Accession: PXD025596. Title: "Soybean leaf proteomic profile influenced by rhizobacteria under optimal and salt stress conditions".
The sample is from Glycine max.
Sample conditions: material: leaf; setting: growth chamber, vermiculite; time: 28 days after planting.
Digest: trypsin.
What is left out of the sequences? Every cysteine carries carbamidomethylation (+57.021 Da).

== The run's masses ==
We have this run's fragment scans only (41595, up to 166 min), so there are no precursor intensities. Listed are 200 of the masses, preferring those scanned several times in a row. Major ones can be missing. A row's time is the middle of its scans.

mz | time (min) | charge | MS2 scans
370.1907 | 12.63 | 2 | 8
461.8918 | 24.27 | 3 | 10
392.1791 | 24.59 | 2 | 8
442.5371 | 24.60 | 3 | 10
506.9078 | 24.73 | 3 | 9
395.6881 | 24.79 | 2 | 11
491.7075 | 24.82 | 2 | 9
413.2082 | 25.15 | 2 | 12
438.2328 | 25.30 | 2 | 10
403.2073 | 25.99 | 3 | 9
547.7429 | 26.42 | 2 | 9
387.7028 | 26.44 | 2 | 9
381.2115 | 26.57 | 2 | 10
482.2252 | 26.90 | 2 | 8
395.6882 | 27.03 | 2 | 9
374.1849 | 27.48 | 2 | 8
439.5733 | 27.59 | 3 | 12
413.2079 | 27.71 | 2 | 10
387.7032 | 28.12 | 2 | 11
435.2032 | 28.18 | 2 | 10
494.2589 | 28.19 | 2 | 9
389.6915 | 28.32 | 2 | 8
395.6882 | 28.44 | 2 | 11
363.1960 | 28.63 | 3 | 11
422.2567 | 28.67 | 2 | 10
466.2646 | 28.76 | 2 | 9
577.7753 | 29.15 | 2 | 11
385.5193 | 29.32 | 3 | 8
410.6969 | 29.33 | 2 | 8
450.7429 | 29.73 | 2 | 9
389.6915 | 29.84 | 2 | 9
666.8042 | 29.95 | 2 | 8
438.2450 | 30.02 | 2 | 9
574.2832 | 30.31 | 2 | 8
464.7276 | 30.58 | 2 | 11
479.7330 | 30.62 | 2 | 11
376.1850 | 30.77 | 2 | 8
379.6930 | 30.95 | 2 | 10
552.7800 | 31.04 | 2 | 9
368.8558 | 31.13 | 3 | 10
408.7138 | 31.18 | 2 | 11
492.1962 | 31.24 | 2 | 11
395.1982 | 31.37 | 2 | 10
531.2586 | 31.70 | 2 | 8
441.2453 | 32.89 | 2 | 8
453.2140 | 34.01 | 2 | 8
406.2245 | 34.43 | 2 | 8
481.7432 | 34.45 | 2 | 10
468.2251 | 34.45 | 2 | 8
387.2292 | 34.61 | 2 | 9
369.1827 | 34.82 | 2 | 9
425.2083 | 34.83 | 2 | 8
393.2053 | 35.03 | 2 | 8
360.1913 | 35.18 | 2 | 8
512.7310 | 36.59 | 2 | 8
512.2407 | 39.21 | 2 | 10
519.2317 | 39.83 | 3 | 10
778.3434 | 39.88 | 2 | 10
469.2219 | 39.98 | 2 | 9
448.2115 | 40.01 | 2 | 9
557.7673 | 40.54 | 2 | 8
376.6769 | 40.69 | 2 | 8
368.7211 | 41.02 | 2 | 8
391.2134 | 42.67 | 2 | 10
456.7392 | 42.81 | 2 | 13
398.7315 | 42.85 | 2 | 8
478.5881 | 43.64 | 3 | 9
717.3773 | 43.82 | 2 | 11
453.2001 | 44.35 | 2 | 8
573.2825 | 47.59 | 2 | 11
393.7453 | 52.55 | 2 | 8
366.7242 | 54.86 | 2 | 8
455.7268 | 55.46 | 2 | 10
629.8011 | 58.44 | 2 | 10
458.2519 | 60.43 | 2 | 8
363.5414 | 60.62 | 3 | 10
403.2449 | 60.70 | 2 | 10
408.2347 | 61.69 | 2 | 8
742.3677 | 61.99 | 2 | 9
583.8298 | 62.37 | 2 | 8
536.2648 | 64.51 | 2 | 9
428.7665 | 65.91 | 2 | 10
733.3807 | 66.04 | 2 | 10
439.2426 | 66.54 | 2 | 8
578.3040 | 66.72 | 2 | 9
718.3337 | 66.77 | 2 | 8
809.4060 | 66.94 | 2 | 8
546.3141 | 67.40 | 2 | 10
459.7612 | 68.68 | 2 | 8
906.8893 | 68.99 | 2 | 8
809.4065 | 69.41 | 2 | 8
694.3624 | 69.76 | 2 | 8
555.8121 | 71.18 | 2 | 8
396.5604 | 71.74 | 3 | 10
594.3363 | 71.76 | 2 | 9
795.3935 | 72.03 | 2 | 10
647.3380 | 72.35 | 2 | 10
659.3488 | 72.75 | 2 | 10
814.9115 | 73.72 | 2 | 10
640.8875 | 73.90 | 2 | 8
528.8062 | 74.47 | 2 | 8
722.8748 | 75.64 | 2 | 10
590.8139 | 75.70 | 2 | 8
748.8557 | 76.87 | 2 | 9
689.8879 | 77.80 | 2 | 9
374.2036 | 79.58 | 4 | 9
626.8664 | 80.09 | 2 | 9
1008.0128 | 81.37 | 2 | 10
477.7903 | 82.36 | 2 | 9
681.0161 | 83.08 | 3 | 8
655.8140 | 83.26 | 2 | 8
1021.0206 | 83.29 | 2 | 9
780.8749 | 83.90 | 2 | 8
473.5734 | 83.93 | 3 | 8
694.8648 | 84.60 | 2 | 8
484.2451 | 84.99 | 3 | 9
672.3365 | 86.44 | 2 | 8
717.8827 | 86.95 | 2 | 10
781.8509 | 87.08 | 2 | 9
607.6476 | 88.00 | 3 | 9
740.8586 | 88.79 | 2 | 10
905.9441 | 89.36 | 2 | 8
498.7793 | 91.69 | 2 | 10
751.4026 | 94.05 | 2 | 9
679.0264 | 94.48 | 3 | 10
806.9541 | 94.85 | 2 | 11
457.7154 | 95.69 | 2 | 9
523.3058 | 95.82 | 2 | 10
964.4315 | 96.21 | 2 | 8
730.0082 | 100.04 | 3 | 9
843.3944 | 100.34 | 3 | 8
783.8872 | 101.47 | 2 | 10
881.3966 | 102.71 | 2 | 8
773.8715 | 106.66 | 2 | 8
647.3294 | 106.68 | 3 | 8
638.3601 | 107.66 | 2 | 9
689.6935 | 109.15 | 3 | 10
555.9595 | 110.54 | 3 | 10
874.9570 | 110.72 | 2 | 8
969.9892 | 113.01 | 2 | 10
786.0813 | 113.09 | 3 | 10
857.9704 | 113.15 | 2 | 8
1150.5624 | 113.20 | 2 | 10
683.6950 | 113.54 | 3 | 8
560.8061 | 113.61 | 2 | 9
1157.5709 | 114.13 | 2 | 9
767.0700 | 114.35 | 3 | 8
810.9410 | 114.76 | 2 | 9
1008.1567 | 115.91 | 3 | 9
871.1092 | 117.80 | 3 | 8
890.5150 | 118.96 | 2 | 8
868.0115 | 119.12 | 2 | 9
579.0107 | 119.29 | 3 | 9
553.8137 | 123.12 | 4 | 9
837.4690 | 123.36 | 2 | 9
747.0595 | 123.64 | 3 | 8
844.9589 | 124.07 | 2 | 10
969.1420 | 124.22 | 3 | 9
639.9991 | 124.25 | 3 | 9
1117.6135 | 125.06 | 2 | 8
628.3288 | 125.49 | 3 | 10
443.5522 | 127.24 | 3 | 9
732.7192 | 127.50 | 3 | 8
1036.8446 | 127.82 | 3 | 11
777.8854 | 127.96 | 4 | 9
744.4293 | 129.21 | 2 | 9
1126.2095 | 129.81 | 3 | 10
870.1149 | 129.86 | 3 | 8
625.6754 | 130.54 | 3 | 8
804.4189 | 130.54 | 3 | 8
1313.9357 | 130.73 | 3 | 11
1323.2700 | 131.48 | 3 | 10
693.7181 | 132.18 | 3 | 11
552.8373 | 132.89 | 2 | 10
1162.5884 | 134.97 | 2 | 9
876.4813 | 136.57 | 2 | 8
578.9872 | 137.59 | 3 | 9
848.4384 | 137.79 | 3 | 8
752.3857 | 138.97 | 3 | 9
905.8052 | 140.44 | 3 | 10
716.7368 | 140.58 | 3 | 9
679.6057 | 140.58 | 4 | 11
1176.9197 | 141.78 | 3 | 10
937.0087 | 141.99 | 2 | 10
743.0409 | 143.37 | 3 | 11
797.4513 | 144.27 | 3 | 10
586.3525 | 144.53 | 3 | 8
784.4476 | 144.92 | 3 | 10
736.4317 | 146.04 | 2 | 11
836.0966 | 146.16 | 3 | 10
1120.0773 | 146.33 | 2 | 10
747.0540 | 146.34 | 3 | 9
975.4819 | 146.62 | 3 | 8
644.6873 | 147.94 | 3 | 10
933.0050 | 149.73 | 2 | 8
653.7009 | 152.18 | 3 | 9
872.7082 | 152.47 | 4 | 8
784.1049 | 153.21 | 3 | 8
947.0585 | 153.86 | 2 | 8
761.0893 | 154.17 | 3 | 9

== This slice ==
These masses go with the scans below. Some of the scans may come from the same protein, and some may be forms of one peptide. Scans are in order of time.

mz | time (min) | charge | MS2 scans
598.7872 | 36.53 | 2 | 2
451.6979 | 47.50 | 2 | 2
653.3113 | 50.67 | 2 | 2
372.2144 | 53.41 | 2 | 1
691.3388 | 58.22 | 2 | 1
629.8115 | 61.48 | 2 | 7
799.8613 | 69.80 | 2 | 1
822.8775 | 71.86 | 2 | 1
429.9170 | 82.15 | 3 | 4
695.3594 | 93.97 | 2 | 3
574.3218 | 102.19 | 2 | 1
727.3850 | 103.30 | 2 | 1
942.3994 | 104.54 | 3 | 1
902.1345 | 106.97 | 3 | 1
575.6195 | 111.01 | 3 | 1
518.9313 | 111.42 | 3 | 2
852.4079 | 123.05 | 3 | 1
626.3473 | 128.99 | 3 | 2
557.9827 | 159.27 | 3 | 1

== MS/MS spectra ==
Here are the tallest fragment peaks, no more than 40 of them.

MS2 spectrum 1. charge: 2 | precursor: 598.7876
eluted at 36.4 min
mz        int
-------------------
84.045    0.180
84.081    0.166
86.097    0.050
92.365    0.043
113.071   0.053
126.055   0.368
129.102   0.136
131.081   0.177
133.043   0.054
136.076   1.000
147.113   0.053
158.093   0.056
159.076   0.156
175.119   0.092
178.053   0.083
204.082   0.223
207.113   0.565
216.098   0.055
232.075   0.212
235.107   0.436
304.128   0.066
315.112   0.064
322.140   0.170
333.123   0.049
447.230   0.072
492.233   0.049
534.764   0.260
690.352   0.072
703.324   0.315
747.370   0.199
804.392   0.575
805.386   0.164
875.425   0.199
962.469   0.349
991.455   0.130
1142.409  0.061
Peak identities: y1 = 175.119, y4 = 447.230, y7 = 690.352, y8 = 747.370, y9 = 804.392, y10 = 875.425, y11 = 962.469, b2 = 235.107, b3 = 322.140, y1-17 = 158.093, b3-18 = 304.128, a2 = 207.113, AS-28 internal = 131.081, AS internal = 159.076, SAG internal = 216.098, Y immonium = 136.076
Match: YASAGGGSVNASR 0.99
From: isoamylase (LOC100806342, K7KU93)

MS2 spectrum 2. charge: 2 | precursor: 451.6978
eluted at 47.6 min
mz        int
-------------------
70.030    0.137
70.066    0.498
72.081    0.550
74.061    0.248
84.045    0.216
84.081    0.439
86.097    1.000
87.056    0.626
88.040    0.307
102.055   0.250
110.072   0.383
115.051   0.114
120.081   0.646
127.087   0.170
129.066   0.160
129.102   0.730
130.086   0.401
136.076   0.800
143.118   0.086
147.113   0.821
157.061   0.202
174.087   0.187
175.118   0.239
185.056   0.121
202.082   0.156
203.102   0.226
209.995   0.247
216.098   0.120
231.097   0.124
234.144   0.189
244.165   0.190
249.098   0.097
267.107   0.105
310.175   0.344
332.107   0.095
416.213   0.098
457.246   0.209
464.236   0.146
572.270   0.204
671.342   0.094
Peak identities: y1 = 147.113, y2 = 310.175, y3 = 457.246, y4 = 572.270, b2 = 202.082, y1-18 = 129.102, y1-17 = 130.086, b2-17 = 185.056, a1 = 87.056, a2 = 174.087, SED internal = 332.107, E-18 immonium = 84.045, K-17 immonium = 84.081, D immonium = 88.040, E immonium = 102.055, F immonium = 120.081, Y immonium = 136.076
Match: NSEDFYK 0.99
From: serine--tRNA ligase (LOC100806082, I1LBD0)

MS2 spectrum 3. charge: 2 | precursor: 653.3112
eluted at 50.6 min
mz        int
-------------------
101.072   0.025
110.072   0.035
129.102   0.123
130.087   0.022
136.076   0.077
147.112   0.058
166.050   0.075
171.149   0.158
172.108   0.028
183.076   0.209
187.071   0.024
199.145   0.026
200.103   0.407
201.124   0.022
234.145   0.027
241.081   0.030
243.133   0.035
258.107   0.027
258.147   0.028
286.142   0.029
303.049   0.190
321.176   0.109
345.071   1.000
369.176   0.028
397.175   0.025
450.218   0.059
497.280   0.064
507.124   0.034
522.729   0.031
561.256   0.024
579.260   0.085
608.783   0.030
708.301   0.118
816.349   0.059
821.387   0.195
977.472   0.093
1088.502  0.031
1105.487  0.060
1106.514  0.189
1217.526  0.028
Peak identities: y1 = 147.112, y2 = 234.145, y3 = 321.176, y4 = 450.218, y5 = 579.260, y6 = 708.301, y7 = 821.387, y9 = 977.472, y10 = 1106.514, b2 = 200.103, y1-18 = 129.102, y1-17 = 130.087, y5-18 = 561.256, y10-18 = 1088.502, y11-18^2 = 608.783, b2-17 = 183.076, a2 = 172.108, EG internal = 187.071, LE internal = 243.133, QE internal = 258.107, Q immonium = 101.072
Match: AQEGVLEEESSK 0.99
From: isoamylase (LOC100806342, K7KU93)

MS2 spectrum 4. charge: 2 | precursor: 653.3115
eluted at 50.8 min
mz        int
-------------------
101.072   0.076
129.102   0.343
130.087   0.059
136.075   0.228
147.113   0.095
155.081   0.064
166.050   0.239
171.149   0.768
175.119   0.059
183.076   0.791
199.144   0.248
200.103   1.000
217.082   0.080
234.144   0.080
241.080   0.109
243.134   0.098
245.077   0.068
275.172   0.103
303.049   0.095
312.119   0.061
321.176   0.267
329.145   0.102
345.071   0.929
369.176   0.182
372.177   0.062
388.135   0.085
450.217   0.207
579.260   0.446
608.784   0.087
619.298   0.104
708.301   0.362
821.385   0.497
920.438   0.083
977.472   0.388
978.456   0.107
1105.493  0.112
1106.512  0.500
Same precursor as scan 3 and at about the same time. Recurring here: that scan's y2, y3, y4, y5, y6, y7, y9 and y10.
Peak identities: y1 = 147.113, y2 = 234.144, y3 = 321.176, y4 = 450.217, y5 = 579.260, y6 = 708.301, y7 = 821.385, y9 = 977.472, y10 = 1106.512, b2 = 200.103, b3 = 329.145, y1-18 = 129.102, y1-17 = 130.087, y11-18^2 = 608.784, b2-17 = 183.076, b3-17 = 312.119, ES internal = 217.082, LE internal = 243.134, LEE internal = 372.177, EEE internal = 388.135, Q immonium = 101.072
Match: AQEGVLEEESSK 0.99
From: isoamylase (LOC100806342, K7KU93)

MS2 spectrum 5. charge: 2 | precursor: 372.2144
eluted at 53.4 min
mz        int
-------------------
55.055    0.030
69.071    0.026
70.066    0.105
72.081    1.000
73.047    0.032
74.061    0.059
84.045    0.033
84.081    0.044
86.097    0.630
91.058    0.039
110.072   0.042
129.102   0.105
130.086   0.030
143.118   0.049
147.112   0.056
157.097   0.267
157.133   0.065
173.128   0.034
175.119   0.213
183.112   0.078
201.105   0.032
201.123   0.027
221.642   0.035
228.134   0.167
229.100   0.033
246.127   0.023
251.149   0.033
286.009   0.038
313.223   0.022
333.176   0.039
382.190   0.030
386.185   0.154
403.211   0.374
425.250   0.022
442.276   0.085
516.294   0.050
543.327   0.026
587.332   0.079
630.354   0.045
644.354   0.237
Peak identities: y1 = 175.119, y3 = 403.211, y4 = 516.294, y5 = 587.332, y6 = 644.354, b2 = 157.097, b3 = 228.134, y3-17 = 386.185, a2 = 129.102, PM-28 internal = 201.105, PM internal = 229.100, P immonium = 70.066, V immonium = 72.081, L/I immonium = 86.097
Match: VGAIPMR 0.99
From: Large ribosomal subunit protein uL3c (LOC100802392, I1JSC6)

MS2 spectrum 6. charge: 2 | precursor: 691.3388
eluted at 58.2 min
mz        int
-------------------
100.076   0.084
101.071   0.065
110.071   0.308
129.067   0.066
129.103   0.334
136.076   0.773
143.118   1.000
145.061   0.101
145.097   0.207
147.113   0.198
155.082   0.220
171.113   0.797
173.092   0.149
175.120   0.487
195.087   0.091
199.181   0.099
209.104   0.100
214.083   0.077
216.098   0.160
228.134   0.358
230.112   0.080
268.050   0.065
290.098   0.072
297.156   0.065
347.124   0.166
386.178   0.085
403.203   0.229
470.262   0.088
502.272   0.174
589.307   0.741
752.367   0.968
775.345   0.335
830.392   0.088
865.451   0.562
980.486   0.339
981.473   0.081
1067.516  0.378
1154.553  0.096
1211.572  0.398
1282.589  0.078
Peak identities: y1 = 175.120, y3 = 403.203, y4 = 502.272, y5 = 589.307, y6 = 752.367, y7 = 865.451, y8 = 980.486, y9 = 1067.516, y10 = 1154.553, y11 = 1211.572, y12 = 1282.589, b2 = 171.113, b3 = 228.134, y3-17 = 386.178, b4-18 = 297.156, a2 = 143.118, AG-28 internal = 101.071, AG internal = 129.067, GS internal = 145.061, AGS internal = 216.098, SSD internal = 290.098, Y immonium = 136.076
Match: VAGSSDLYSVNNR 0.99
From: isoamylase (LOC100806342, K7KU93)

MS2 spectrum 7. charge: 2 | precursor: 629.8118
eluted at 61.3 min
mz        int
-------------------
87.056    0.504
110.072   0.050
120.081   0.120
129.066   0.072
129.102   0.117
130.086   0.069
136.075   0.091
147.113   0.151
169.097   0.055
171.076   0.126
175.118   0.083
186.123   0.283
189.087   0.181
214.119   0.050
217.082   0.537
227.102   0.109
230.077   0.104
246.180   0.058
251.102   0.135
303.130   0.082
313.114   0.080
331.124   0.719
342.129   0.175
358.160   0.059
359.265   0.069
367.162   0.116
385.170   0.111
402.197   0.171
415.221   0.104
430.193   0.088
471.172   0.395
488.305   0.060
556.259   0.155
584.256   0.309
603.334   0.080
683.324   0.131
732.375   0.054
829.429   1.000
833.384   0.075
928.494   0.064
Peak identities: y1 = 147.113, y2 = 246.180, y3 = 359.265, y4 = 488.305, y5 = 603.334, y6 = 732.375, y7 = 829.429, y7^2 = 415.221, y8 = 928.494, b2 = 217.082, b3 = 331.124, b4 = 430.193, y1-18 = 129.102, y1-17 = 130.086, b3-18 = 313.114, a2 = 189.087, a3 = 303.130, a4 = 402.197, NV-28 internal = 186.123, NV internal = 214.119, PE internal = 227.102, DN internal = 230.077, PED internal = 342.129, DEI internal = 358.160, PEDE internal = 471.172, PEDEI internal = 584.256, PEDEIV internal = 683.324, N immonium = 87.056
Match: TDNVPEDEIVK 0.99
From: Ribulose bisphosphate carboxylase/oxygenase activase, chloroplastic (GLYMA_14G067000, I1M841)

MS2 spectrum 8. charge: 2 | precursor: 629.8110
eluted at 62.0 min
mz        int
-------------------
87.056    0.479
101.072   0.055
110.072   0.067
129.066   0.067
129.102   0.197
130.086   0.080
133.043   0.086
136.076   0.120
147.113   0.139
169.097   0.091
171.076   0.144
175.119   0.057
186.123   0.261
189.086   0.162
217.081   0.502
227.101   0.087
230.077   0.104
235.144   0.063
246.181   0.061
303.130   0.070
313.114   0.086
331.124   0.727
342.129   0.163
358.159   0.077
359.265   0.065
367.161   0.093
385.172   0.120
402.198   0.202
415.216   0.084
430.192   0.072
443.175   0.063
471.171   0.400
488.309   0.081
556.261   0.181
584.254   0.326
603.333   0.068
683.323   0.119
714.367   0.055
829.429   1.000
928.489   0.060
Same precursor as scan 7. The peaks in common include that scan's y1, y2, y3, y4, y5, y7, y7^2 and y8.
Peak identities: y1 = 147.113, y2 = 246.181, y3 = 359.265, y4 = 488.309, y5 = 603.333, y7 = 829.429, y7^2 = 415.216, y8 = 928.489, b2 = 217.081, b3 = 331.124, b4 = 430.192, y1-18 = 129.102, y1-17 = 130.086, y6-18 = 714.367, b3-18 = 313.114, a2 = 189.086, a3 = 303.130, a4 = 402.198, PE internal = 227.101, DN internal = 230.077, PED internal = 342.129, DEI internal = 358.159, PEDE internal = 471.171, PEDEI internal = 584.254, PEDEIV internal = 683.323, N immonium = 87.056
Match: TDNVPEDEIVK 0.99
From: Ribulose bisphosphate carboxylase/oxygenase activase, chloroplastic (GLYMA_14G067000, I1M841)

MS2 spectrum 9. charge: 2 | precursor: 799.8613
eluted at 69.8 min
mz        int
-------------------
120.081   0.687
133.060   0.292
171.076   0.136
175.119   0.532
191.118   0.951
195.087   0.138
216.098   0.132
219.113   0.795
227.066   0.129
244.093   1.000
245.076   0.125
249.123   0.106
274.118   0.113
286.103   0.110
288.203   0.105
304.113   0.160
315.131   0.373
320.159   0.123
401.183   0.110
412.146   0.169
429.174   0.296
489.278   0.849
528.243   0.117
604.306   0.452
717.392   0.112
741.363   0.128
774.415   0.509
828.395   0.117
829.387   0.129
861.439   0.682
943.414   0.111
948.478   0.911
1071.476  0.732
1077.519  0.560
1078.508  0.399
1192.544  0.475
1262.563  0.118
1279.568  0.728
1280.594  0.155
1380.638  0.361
Peak identities: y1 = 175.119, y2 = 288.203, y4 = 489.278, y5 = 604.306, y6 = 717.392, y7 = 774.415, y8 = 861.439, y9 = 948.478, y10 = 1077.519, y11 = 1192.544, y12 = 1279.568, y13 = 1380.638, b2 = 219.113, b3 = 320.159, y12-17 = 1262.563, a2 = 191.118, DE-18 internal = 227.066, DE internal = 245.076, FT internal = 249.123, TSD-18 internal = 286.103, TSD internal = 304.113, F immonium = 120.081
Match: AFTSDESSGLDSNIR 0.99
From: isoamylase (LOC100806342, K7KU93)

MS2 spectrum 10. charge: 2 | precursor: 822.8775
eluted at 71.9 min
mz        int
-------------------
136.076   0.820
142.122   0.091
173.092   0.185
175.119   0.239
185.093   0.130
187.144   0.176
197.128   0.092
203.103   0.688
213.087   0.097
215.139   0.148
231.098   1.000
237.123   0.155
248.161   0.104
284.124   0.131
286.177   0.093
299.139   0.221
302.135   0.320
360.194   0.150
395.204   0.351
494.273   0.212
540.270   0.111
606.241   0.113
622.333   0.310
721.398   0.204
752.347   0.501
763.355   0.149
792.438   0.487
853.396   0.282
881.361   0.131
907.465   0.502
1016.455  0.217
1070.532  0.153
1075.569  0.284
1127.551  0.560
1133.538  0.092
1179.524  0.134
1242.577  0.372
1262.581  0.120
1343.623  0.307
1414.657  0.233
Peak identities: y1 = 175.119, y3 = 395.204, y4 = 494.273, y5 = 622.333, y6 = 721.398, y7 = 792.438, y8 = 907.465, y9 = 1070.532, y10 = 1127.551, y11 = 1242.577, y12 = 1343.623, y13 = 1414.657, b2 = 231.098, b3 = 302.135, y14-18^2 = 763.355, b2-18 = 213.087, b3-18 = 284.124, a2 = 203.103, AT internal = 173.092, Y immonium = 136.076
Match: TEATDGYDAVQVGYR 0.99
From: Large ribosomal subunit protein uL3c (LOC100802392, I1JSC6)

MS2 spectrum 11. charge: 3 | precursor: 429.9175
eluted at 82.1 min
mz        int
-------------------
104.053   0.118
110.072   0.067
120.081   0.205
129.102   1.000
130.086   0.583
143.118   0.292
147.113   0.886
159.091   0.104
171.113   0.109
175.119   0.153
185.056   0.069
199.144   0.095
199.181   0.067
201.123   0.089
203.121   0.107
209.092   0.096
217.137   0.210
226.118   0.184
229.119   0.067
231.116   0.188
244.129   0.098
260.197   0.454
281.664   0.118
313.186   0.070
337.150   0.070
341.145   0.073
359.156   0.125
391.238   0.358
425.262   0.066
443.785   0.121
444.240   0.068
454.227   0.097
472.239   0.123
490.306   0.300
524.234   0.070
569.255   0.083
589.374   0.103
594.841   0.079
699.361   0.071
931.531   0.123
Peak identities: y1 = 147.113, y2 = 260.197, y3 = 391.238, y4 = 490.306, y5 = 589.374, y8 = 931.531, b2 = 229.119, b4 = 472.239, b6 = 699.361, y1-18 = 129.102, y1-17 = 130.086, b4-18 = 454.227, a2 = 201.123, VV internal = 199.144, VM-28 internal = 203.121, VM internal = 231.116, DK internal = 244.129, NVV internal = 313.186, DKD internal = 359.156, M immonium = 104.053
Match: IDKDLNVVMIK 0.99
From: Large ribosomal subunit protein uL3c (LOC100802392, I1JSC6)

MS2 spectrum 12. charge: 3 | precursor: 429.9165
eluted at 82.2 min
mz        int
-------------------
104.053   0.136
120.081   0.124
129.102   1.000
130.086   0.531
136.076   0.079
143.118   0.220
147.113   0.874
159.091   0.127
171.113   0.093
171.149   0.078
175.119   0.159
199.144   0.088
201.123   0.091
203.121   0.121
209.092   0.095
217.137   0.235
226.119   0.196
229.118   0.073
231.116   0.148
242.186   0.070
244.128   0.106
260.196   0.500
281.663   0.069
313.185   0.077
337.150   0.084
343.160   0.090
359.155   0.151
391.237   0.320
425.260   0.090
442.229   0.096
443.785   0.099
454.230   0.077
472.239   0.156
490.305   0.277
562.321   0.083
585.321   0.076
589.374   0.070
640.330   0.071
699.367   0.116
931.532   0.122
The same precursor as scan 11 and at about the same time. Recurring here: scan 11's b4, b6, y1, y2, y3, y4, y5 and y8.
Peak identities: y1 = 147.113, y2 = 260.196, y3 = 391.237, y4 = 490.305, y5 = 589.374, y8 = 931.532, b2 = 229.118, b4 = 472.239, b5 = 585.321, b6 = 699.367, y1-18 = 129.102, y1-17 = 130.086, y2-18 = 242.186, b4-18 = 454.230, a2 = 201.123, VV-28 internal = 171.149, VV internal = 199.144, VM-28 internal = 203.121, VM internal = 231.116, DK internal = 244.128, NVV internal = 313.185, DLN internal = 343.160, DKD internal = 359.155, DLNV internal = 442.229, M immonium = 104.053
Match: IDKDLNVVMIK 0.99
From: Large ribosomal subunit protein uL3c (LOC100802392, I1JSC6)

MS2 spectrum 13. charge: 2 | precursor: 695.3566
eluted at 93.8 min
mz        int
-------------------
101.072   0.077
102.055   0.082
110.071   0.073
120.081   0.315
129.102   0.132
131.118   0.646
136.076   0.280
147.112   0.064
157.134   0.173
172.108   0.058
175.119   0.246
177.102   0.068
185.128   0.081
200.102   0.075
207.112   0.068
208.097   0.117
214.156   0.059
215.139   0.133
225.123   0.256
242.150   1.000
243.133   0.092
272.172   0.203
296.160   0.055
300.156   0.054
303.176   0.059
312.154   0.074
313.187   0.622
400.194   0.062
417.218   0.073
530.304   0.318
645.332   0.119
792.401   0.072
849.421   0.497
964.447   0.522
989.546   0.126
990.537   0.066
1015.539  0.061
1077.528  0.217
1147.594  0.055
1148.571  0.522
Peak identities: y1 = 175.119, y2 = 303.176, y3 = 417.218, y4 = 530.304, y5 = 645.332, y6 = 792.401, y7 = 849.421, y8 = 964.447, y9 = 1077.528, y10 = 1148.571, b2 = 242.150, b3 = 313.187, y3-17 = 400.194, b2-17 = 225.123, b3-17 = 296.160, a2 = 214.156, AI-28 internal = 157.134, QA-28 internal = 172.108, AI internal = 185.128, QA internal = 200.102, AID internal = 300.156, Q immonium = 101.072, F immonium = 120.081
Match: LQAIDGFDLNQR 0.99
From: Large ribosomal subunit protein uL3c (LOC100802392, I1JSC6)

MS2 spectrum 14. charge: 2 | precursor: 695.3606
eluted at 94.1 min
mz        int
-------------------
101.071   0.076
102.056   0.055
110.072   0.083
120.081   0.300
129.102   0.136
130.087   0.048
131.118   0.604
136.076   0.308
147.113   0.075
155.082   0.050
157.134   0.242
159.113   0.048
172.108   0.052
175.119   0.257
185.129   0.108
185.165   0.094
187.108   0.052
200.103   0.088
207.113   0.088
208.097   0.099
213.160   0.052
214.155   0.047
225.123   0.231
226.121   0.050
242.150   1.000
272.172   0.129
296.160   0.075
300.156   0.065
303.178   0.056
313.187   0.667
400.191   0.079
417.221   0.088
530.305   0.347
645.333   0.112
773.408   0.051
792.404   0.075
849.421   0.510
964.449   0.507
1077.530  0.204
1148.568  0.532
The same precursor as scan 13 and at about the same time. Recurring here: scan 13's y3, y4, y5, y6, y7, y8, y9 and y10.
Peak identities: y1 = 175.119, y2 = 303.178, y3 = 417.221, y4 = 530.305, y5 = 645.333, y6 = 792.404, y7 = 849.421, y8 = 964.449, y9 = 1077.530, y10 = 1148.568, b2 = 242.150, b3 = 313.187, y3-17 = 400.191, b2-17 = 225.123, b3-17 = 296.160, a2 = 214.155, AI-28 internal = 157.134, QA-28 internal = 172.108, AI internal = 185.129, QA internal = 200.103, AID internal = 300.156, Q immonium = 101.071, F immonium = 120.081
Match: LQAIDGFDLNQR 0.99
From: Large ribosomal subunit protein uL3c (LOC100802392, I1JSC6)

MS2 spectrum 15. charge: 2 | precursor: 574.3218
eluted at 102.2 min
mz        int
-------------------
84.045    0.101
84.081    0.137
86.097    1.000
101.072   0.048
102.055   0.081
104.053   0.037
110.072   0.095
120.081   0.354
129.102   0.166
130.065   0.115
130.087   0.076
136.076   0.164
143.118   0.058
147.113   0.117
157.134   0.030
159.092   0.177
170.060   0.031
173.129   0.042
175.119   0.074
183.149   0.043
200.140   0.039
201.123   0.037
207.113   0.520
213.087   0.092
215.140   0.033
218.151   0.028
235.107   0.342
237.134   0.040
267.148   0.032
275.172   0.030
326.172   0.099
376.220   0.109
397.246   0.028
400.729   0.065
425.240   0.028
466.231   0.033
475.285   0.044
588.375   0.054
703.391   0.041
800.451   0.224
Peak identities: y1 = 147.113, y2 = 218.151, y4 = 376.220, y5 = 475.285, y6 = 588.375, y8 = 800.451, y8^2 = 400.729, b2 = 235.107, y1-18 = 129.102, y1-17 = 130.087, y2-18 = 200.140, y2-17 = 201.123, a2 = 207.113, PD internal = 213.087, IPD internal = 326.172, PDLV internal = 425.240, K-17 immonium = 84.081, L/I immonium = 86.097, F immonium = 120.081
Match: SFIPDLVSAAK 0.99
From: Importin N-terminal domain-containing protein (LOC100813443, K7LSJ2)

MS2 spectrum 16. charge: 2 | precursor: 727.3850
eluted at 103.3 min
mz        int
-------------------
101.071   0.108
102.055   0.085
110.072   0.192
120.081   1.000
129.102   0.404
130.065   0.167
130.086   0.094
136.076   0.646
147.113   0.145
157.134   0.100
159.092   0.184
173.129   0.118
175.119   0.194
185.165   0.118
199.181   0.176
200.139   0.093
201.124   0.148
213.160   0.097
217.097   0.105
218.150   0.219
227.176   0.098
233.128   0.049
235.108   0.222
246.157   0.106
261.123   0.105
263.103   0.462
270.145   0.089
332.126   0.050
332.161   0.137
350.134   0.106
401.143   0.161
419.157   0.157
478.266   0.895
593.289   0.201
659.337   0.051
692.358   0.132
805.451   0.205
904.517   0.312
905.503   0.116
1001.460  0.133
Peak identities: y1 = 147.113, y2 = 218.150, y4 = 478.266, y5 = 593.289, y6 = 692.358, y7 = 805.451, y8 = 904.517, b2 = 263.103, b3 = 350.134, y1-18 = 129.102, y1-17 = 130.086, y2-18 = 200.139, y2-17 = 201.124, b3-18 = 332.126, b4-18 = 419.157, a2 = 235.108, IV-28 internal = 185.165, IV internal = 213.160, PY-28 internal = 233.128, PY internal = 261.123, PYA internal = 332.161, F immonium = 120.081, Y immonium = 136.076
Match: FDSSIVLVDPYAK 0.99
From: isoamylase (LOC100806342, K7KU93)

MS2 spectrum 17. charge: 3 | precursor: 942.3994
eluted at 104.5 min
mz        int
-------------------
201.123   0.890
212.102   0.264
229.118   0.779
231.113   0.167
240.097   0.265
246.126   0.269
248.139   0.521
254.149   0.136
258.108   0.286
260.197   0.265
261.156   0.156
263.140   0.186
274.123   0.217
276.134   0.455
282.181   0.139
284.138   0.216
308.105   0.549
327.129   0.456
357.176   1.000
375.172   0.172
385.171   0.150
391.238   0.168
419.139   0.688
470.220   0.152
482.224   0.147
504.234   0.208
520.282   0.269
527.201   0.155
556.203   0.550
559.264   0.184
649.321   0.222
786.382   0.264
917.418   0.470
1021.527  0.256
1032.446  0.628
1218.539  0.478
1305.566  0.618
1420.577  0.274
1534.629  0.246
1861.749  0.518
Peak identities: y2 = 260.197, y3 = 391.238, y4 = 520.282, y5 = 649.321, y6 = 786.382, y7 = 917.418, y8 = 1032.446, y9 = 1218.539, y10 = 1305.566, y11 = 1420.577, y12 = 1534.629, b2 = 229.118, b3 = 357.176, a2 = 201.123, PN internal = 212.102, EQ-18 internal = 240.097, CL-28 internal = 246.126, QF-28 internal = 248.139, EQ internal = 258.108, CL internal = 274.123, QF internal = 276.134, FC internal = 308.105, PND internal = 327.129, CLT internal = 375.172, PNDND internal = 556.203
Match: VEQFCLTSPNDNDSWDMHEEMLK 0.99
From: serine--tRNA ligase (LOC100806082, I1LBD0)

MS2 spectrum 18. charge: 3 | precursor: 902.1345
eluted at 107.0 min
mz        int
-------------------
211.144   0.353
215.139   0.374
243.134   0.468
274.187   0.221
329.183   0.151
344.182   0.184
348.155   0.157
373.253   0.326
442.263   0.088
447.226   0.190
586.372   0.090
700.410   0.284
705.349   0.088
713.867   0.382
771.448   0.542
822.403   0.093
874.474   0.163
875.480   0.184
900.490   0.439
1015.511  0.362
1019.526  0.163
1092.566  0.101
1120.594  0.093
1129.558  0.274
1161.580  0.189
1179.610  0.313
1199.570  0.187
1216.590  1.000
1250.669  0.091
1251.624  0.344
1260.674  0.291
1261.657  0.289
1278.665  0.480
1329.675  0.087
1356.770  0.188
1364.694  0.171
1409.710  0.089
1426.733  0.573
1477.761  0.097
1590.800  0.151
Peak identities: y2 = 274.187, y3 = 373.253, y5 = 586.372, y6 = 700.410, y7 = 771.448, y8 = 900.490, y9 = 1015.511, y10 = 1129.558, y11 = 1216.590, y12 = 1329.675, y13 = 1426.733, y13^2 = 713.867, b2 = 243.134, b3 = 344.182, b10 = 1092.566, b11 = 1179.610, b12 = 1278.665, y11-17 = 1199.570, y13-17 = 1409.710, y13-17^2 = 705.349, b11-18 = 1161.580, a2 = 215.139, a12 = 1250.669, PI internal = 211.144
Match: LETIGNLVHDSVPISNDEANNVVVR 0.99
From: serine--tRNA ligase (LOC100806082, I1LBD0)

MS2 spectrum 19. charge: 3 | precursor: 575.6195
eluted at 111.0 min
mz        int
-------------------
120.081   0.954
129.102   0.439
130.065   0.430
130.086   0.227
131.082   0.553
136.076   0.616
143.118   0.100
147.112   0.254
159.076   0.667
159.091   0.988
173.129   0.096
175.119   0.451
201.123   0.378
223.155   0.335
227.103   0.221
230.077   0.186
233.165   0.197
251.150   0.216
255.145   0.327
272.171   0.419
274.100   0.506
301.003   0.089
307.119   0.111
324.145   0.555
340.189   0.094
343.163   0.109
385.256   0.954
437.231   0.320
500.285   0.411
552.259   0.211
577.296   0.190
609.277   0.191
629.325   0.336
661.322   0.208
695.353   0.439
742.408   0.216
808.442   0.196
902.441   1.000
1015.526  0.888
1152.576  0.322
Peak identities: y1 = 175.119, y2 = 272.171, y3 = 385.256, y4 = 500.285, y5 = 629.325, y6 = 742.408, y7 = 902.441, y8 = 1015.526, y9 = 1152.576, b2 = 159.076, b3 = 274.100, y2-17 = 255.145, y10-17^2 = 661.322, a2 = 131.082, HI-28 internal = 223.155, HI internal = 251.150, WH internal = 324.145, IWH internal = 437.231, DIWH internal = 552.259, W immonium = 159.091
Match: TGDIWHICIEDLPR 0.99
From: isoamylase (LOC100806342, K7KU93)

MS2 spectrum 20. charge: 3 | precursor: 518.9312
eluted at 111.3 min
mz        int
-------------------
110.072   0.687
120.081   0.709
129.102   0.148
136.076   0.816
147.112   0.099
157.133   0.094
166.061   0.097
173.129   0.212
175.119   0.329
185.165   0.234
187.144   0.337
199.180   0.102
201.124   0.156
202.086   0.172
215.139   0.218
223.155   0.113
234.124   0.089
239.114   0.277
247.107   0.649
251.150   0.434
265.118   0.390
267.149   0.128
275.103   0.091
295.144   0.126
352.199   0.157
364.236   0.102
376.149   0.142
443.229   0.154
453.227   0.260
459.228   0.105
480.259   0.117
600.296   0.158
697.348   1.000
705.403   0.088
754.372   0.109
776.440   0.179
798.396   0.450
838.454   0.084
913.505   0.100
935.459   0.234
Peak identities: y1 = 175.119, y3 = 453.227, y4 = 600.296, y5 = 697.348, y6 = 798.396, y7 = 935.459, y7-18^2 = 459.228, b2-18 = 275.103, b3-18 = 376.149, a2 = 265.118, TL-28 internal = 187.144, TL internal = 215.139, LH-28 internal = 223.155, HT internal = 239.114, LH internal = 251.150, FF-28 internal = 267.149, FF internal = 295.144, LHT internal = 352.199, LLH internal = 364.236, H immonium = 110.072, F immonium = 120.081, Y immonium = 136.076
Match: EYTLLHTPFFMR 0.99
From: serine--tRNA ligase (LOC100806082, I1LBD0)

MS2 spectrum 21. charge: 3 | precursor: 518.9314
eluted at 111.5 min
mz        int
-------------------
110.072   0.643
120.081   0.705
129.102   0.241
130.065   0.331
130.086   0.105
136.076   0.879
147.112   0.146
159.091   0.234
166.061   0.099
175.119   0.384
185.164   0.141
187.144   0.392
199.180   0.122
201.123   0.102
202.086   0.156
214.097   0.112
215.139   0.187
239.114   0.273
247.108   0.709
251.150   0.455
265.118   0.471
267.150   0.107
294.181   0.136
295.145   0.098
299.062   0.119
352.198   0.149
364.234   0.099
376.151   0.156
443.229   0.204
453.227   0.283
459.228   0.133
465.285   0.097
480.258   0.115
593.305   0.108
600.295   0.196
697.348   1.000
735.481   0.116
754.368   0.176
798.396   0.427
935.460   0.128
The same precursor as scan 20 and at about the same time. Recurring here: that scan's y1, y3, y4, y5, y6 and y7.
Peak identities: y1 = 175.119, y3 = 453.227, y4 = 600.295, y5 = 697.348, y6 = 798.396, y7 = 935.460, y7-18^2 = 459.228, b3-18 = 376.151, a2 = 265.118, TL-28 internal = 187.144, TL internal = 215.139, HT internal = 239.114, LH internal = 251.150, FF-28 internal = 267.150, FF internal = 295.145, LHT internal = 352.198, LLH internal = 364.234, H immonium = 110.072, F immonium = 120.081, Y immonium = 136.076
Match: EYTLLHTPFFMR 0.99
From: serine--tRNA ligase (LOC100806082, I1LBD0)

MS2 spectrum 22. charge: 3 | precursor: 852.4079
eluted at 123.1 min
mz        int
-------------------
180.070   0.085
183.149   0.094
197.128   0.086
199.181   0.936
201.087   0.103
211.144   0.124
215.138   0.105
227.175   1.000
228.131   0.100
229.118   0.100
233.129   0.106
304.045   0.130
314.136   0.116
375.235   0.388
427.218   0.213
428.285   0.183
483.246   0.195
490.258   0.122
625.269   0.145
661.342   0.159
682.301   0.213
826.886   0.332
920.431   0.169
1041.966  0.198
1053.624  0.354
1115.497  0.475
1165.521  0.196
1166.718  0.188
Peak identities: y3 = 375.235, y4 = 490.258, y8^2 = 483.246, y14^2 = 826.886, y18^2 = 1041.966, y19^2 = 1115.497, b2 = 227.175, a2 = 199.181, EA internal = 201.087
Match: ILVFDEADQMLAEDGFRDDSLR 0.90
From: RNA helicase (LOC100778091, I1N1X2)

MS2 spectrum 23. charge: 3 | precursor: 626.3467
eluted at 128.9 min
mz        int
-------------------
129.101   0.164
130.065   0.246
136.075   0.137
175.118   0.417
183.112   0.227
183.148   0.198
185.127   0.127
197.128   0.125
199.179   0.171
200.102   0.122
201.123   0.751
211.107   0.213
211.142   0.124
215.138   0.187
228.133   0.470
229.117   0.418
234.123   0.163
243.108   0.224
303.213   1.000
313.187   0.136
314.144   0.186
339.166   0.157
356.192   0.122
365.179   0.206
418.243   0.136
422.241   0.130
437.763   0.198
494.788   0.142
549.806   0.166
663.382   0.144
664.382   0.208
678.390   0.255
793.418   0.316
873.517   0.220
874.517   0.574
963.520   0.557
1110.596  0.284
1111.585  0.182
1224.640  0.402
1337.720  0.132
Peak identities: y1 = 175.118, y2 = 303.213, y3 = 418.243, y5 = 678.390, y6 = 793.418, y8 = 963.520, y9 = 1110.596, y10 = 1224.640, y11 = 1337.720, b2 = 228.133, b3 = 356.192, b2-17 = 211.107, b3-17 = 339.166, AL internal = 185.127, QA internal = 200.102, LD-28 internal = 201.123, LD internal = 229.117, NQ internal = 243.108, QAL internal = 313.187, NQA internal = 314.144
Match: LNQALINFGLDFLDKR 0.99
From: serine--tRNA ligase (LOC100806082, I1LBD0)

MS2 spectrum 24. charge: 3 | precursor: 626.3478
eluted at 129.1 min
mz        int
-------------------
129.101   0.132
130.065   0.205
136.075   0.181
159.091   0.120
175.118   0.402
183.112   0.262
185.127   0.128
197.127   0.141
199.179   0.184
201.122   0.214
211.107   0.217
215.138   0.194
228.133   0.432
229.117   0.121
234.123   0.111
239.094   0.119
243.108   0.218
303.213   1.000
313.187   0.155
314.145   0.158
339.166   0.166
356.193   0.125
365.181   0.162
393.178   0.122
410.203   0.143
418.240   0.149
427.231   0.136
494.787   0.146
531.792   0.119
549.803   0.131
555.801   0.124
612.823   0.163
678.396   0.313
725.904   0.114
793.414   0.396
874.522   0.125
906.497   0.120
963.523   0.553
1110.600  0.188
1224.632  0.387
Same precursor as scan 23 and at about the same time. Recurring here: that scan's y1, y2, y3, y5, y6, y8, y9 and y10.
Peak identities: y1 = 175.118, y2 = 303.213, y3 = 418.240, y5 = 678.396, y6 = 793.414, y7 = 906.497, y8 = 963.523, y9 = 1110.600, y9^2 = 555.801, y10 = 1224.632, y10^2 = 612.823, y12^2 = 725.904, b2 = 228.133, b3 = 356.193, b4 = 427.231, b2-17 = 211.107, b3-17 = 339.166, b4-17 = 410.203, AL internal = 185.127, LD-28 internal = 201.122, LD internal = 229.117, NQ internal = 243.108, QAL internal = 313.187, NQA internal = 314.145
Match: LNQALINFGLDFLDKR 0.99
From: serine--tRNA ligase (LOC100806082, I1LBD0)

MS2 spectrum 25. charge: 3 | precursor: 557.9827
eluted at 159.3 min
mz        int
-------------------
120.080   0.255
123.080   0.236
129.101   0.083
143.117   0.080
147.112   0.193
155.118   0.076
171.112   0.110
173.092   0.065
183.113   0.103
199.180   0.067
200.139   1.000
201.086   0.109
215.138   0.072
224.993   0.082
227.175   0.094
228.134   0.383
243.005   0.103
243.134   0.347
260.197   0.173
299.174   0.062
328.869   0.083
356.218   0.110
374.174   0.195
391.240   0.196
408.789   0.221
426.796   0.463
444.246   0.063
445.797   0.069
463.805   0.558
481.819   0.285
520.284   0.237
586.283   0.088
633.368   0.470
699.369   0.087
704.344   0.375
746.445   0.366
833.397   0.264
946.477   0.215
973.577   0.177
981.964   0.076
Peak identities: y1 = 147.112, y2 = 260.197, y3 = 391.240, y4 = 520.284, y5 = 633.368, y6 = 746.445, y8 = 973.577, b2 = 228.134, b3 = 299.174, b6 = 586.283, b7 = 699.369, y1-18 = 129.101, a2 = 200.139, GL-28 internal = 143.117, GL internal = 171.112, AE-28 internal = 173.092, LL-28 internal = 199.180, AE internal = 201.086, LE-28 internal = 215.138, LL internal = 227.175, LE internal = 243.134, LLE internal = 356.218, LEM internal = 374.174
Match: NIAETGLNLLLEMLK 0.99
From: Importin N-terminal domain-containing protein (LOC100813443, K7LSJ2)

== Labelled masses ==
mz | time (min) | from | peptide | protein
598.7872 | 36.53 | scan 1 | YASAGGGSVNASR | isoamylase (K7KU93)
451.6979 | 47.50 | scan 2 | NSEDFYK | serine--tRNA ligase (I1LBD0)
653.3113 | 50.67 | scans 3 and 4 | AQEGVLEEESSK | isoamylase (K7KU93)
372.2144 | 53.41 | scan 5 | VGAIPMR | Large ribosomal subunit protein uL3c (I1JSC6)
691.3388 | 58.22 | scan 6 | VAGSSDLYSVNNR | isoamylase (K7KU93)
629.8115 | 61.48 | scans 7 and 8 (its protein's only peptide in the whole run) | TDNVPEDEIVK | Ribulose bisphosphate carboxylase/oxygenase activase, chloroplastic (I1M841) (rests on one peptide)
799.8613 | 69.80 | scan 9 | AFTSDESSGLDSNIR | isoamylase (K7KU93)
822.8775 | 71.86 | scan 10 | TEATDGYDAVQVGYR | Large ribosomal subunit protein uL3c (I1JSC6)
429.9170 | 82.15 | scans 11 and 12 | IDKDLNVVMIK | Large ribosomal subunit protein uL3c (I1JSC6)
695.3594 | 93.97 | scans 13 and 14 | LQAIDGFDLNQR | Large ribosomal subunit protein uL3c (I1JSC6)
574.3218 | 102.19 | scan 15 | SFIPDLVSAAK | Importin N-terminal domain-containing protein (K7LSJ2)
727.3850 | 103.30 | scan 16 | FDSSIVLVDPYAK | isoamylase (K7KU93)
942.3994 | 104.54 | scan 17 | VEQFCLTSPNDNDSWDMHEEMLK | serine--tRNA ligase (I1LBD0)
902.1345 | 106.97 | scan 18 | LETIGNLVHDSVPISNDEANNVVVR | serine--tRNA ligase (I1LBD0)
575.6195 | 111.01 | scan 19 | TGDIWHICIEDLPR | isoamylase (K7KU93)
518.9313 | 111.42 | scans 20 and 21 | EYTLLHTPFFMR | serine--tRNA ligase (I1LBD0)
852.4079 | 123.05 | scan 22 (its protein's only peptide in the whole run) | ILVFDEADQMLAEDGFRDDSLR | RNA helicase (I1N1X2) (rests on one peptide)
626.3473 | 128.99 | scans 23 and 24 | LNQALINFGLDFLDKR | serine--tRNA ligase (I1LBD0)
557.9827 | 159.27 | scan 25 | NIAETGLNLLLEMLK | Importin N-terminal domain-containing protein (K7LSJ2)

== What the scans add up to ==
- Scans 1, 3, 4, 6, 9, 16 and 19: 6 peptides of isoamylase (LOC100806342, K7KU93). These scans cover residues 72-83, 153-166, 187-199, 253-267, 329-341 and 521-533 of its 772 residues.
- Scans 2, 17, 18, 20, 21, 23 and 24: 5 peptides of serine--tRNA ligase (LOC100806082, I1LBD0). These scans cover residues 105-129, 176-203 and 288-317 of its 447 residues.
- Scans 5, 10, 11, 12, 13 and 14: 4 peptides of Large ribosomal subunit protein uL3c (LOC100802392, I1JSC6). These scans cover residues 86-100, 118-124, 131-142 and 227-237 of its 263 residues.
- Scans 15 and 25: 2 peptides of Importin N-terminal domain-containing protein (LOC100813443, K7LSJ2). These scans cover residues 139-149 and 893-907 of its 1077 residues.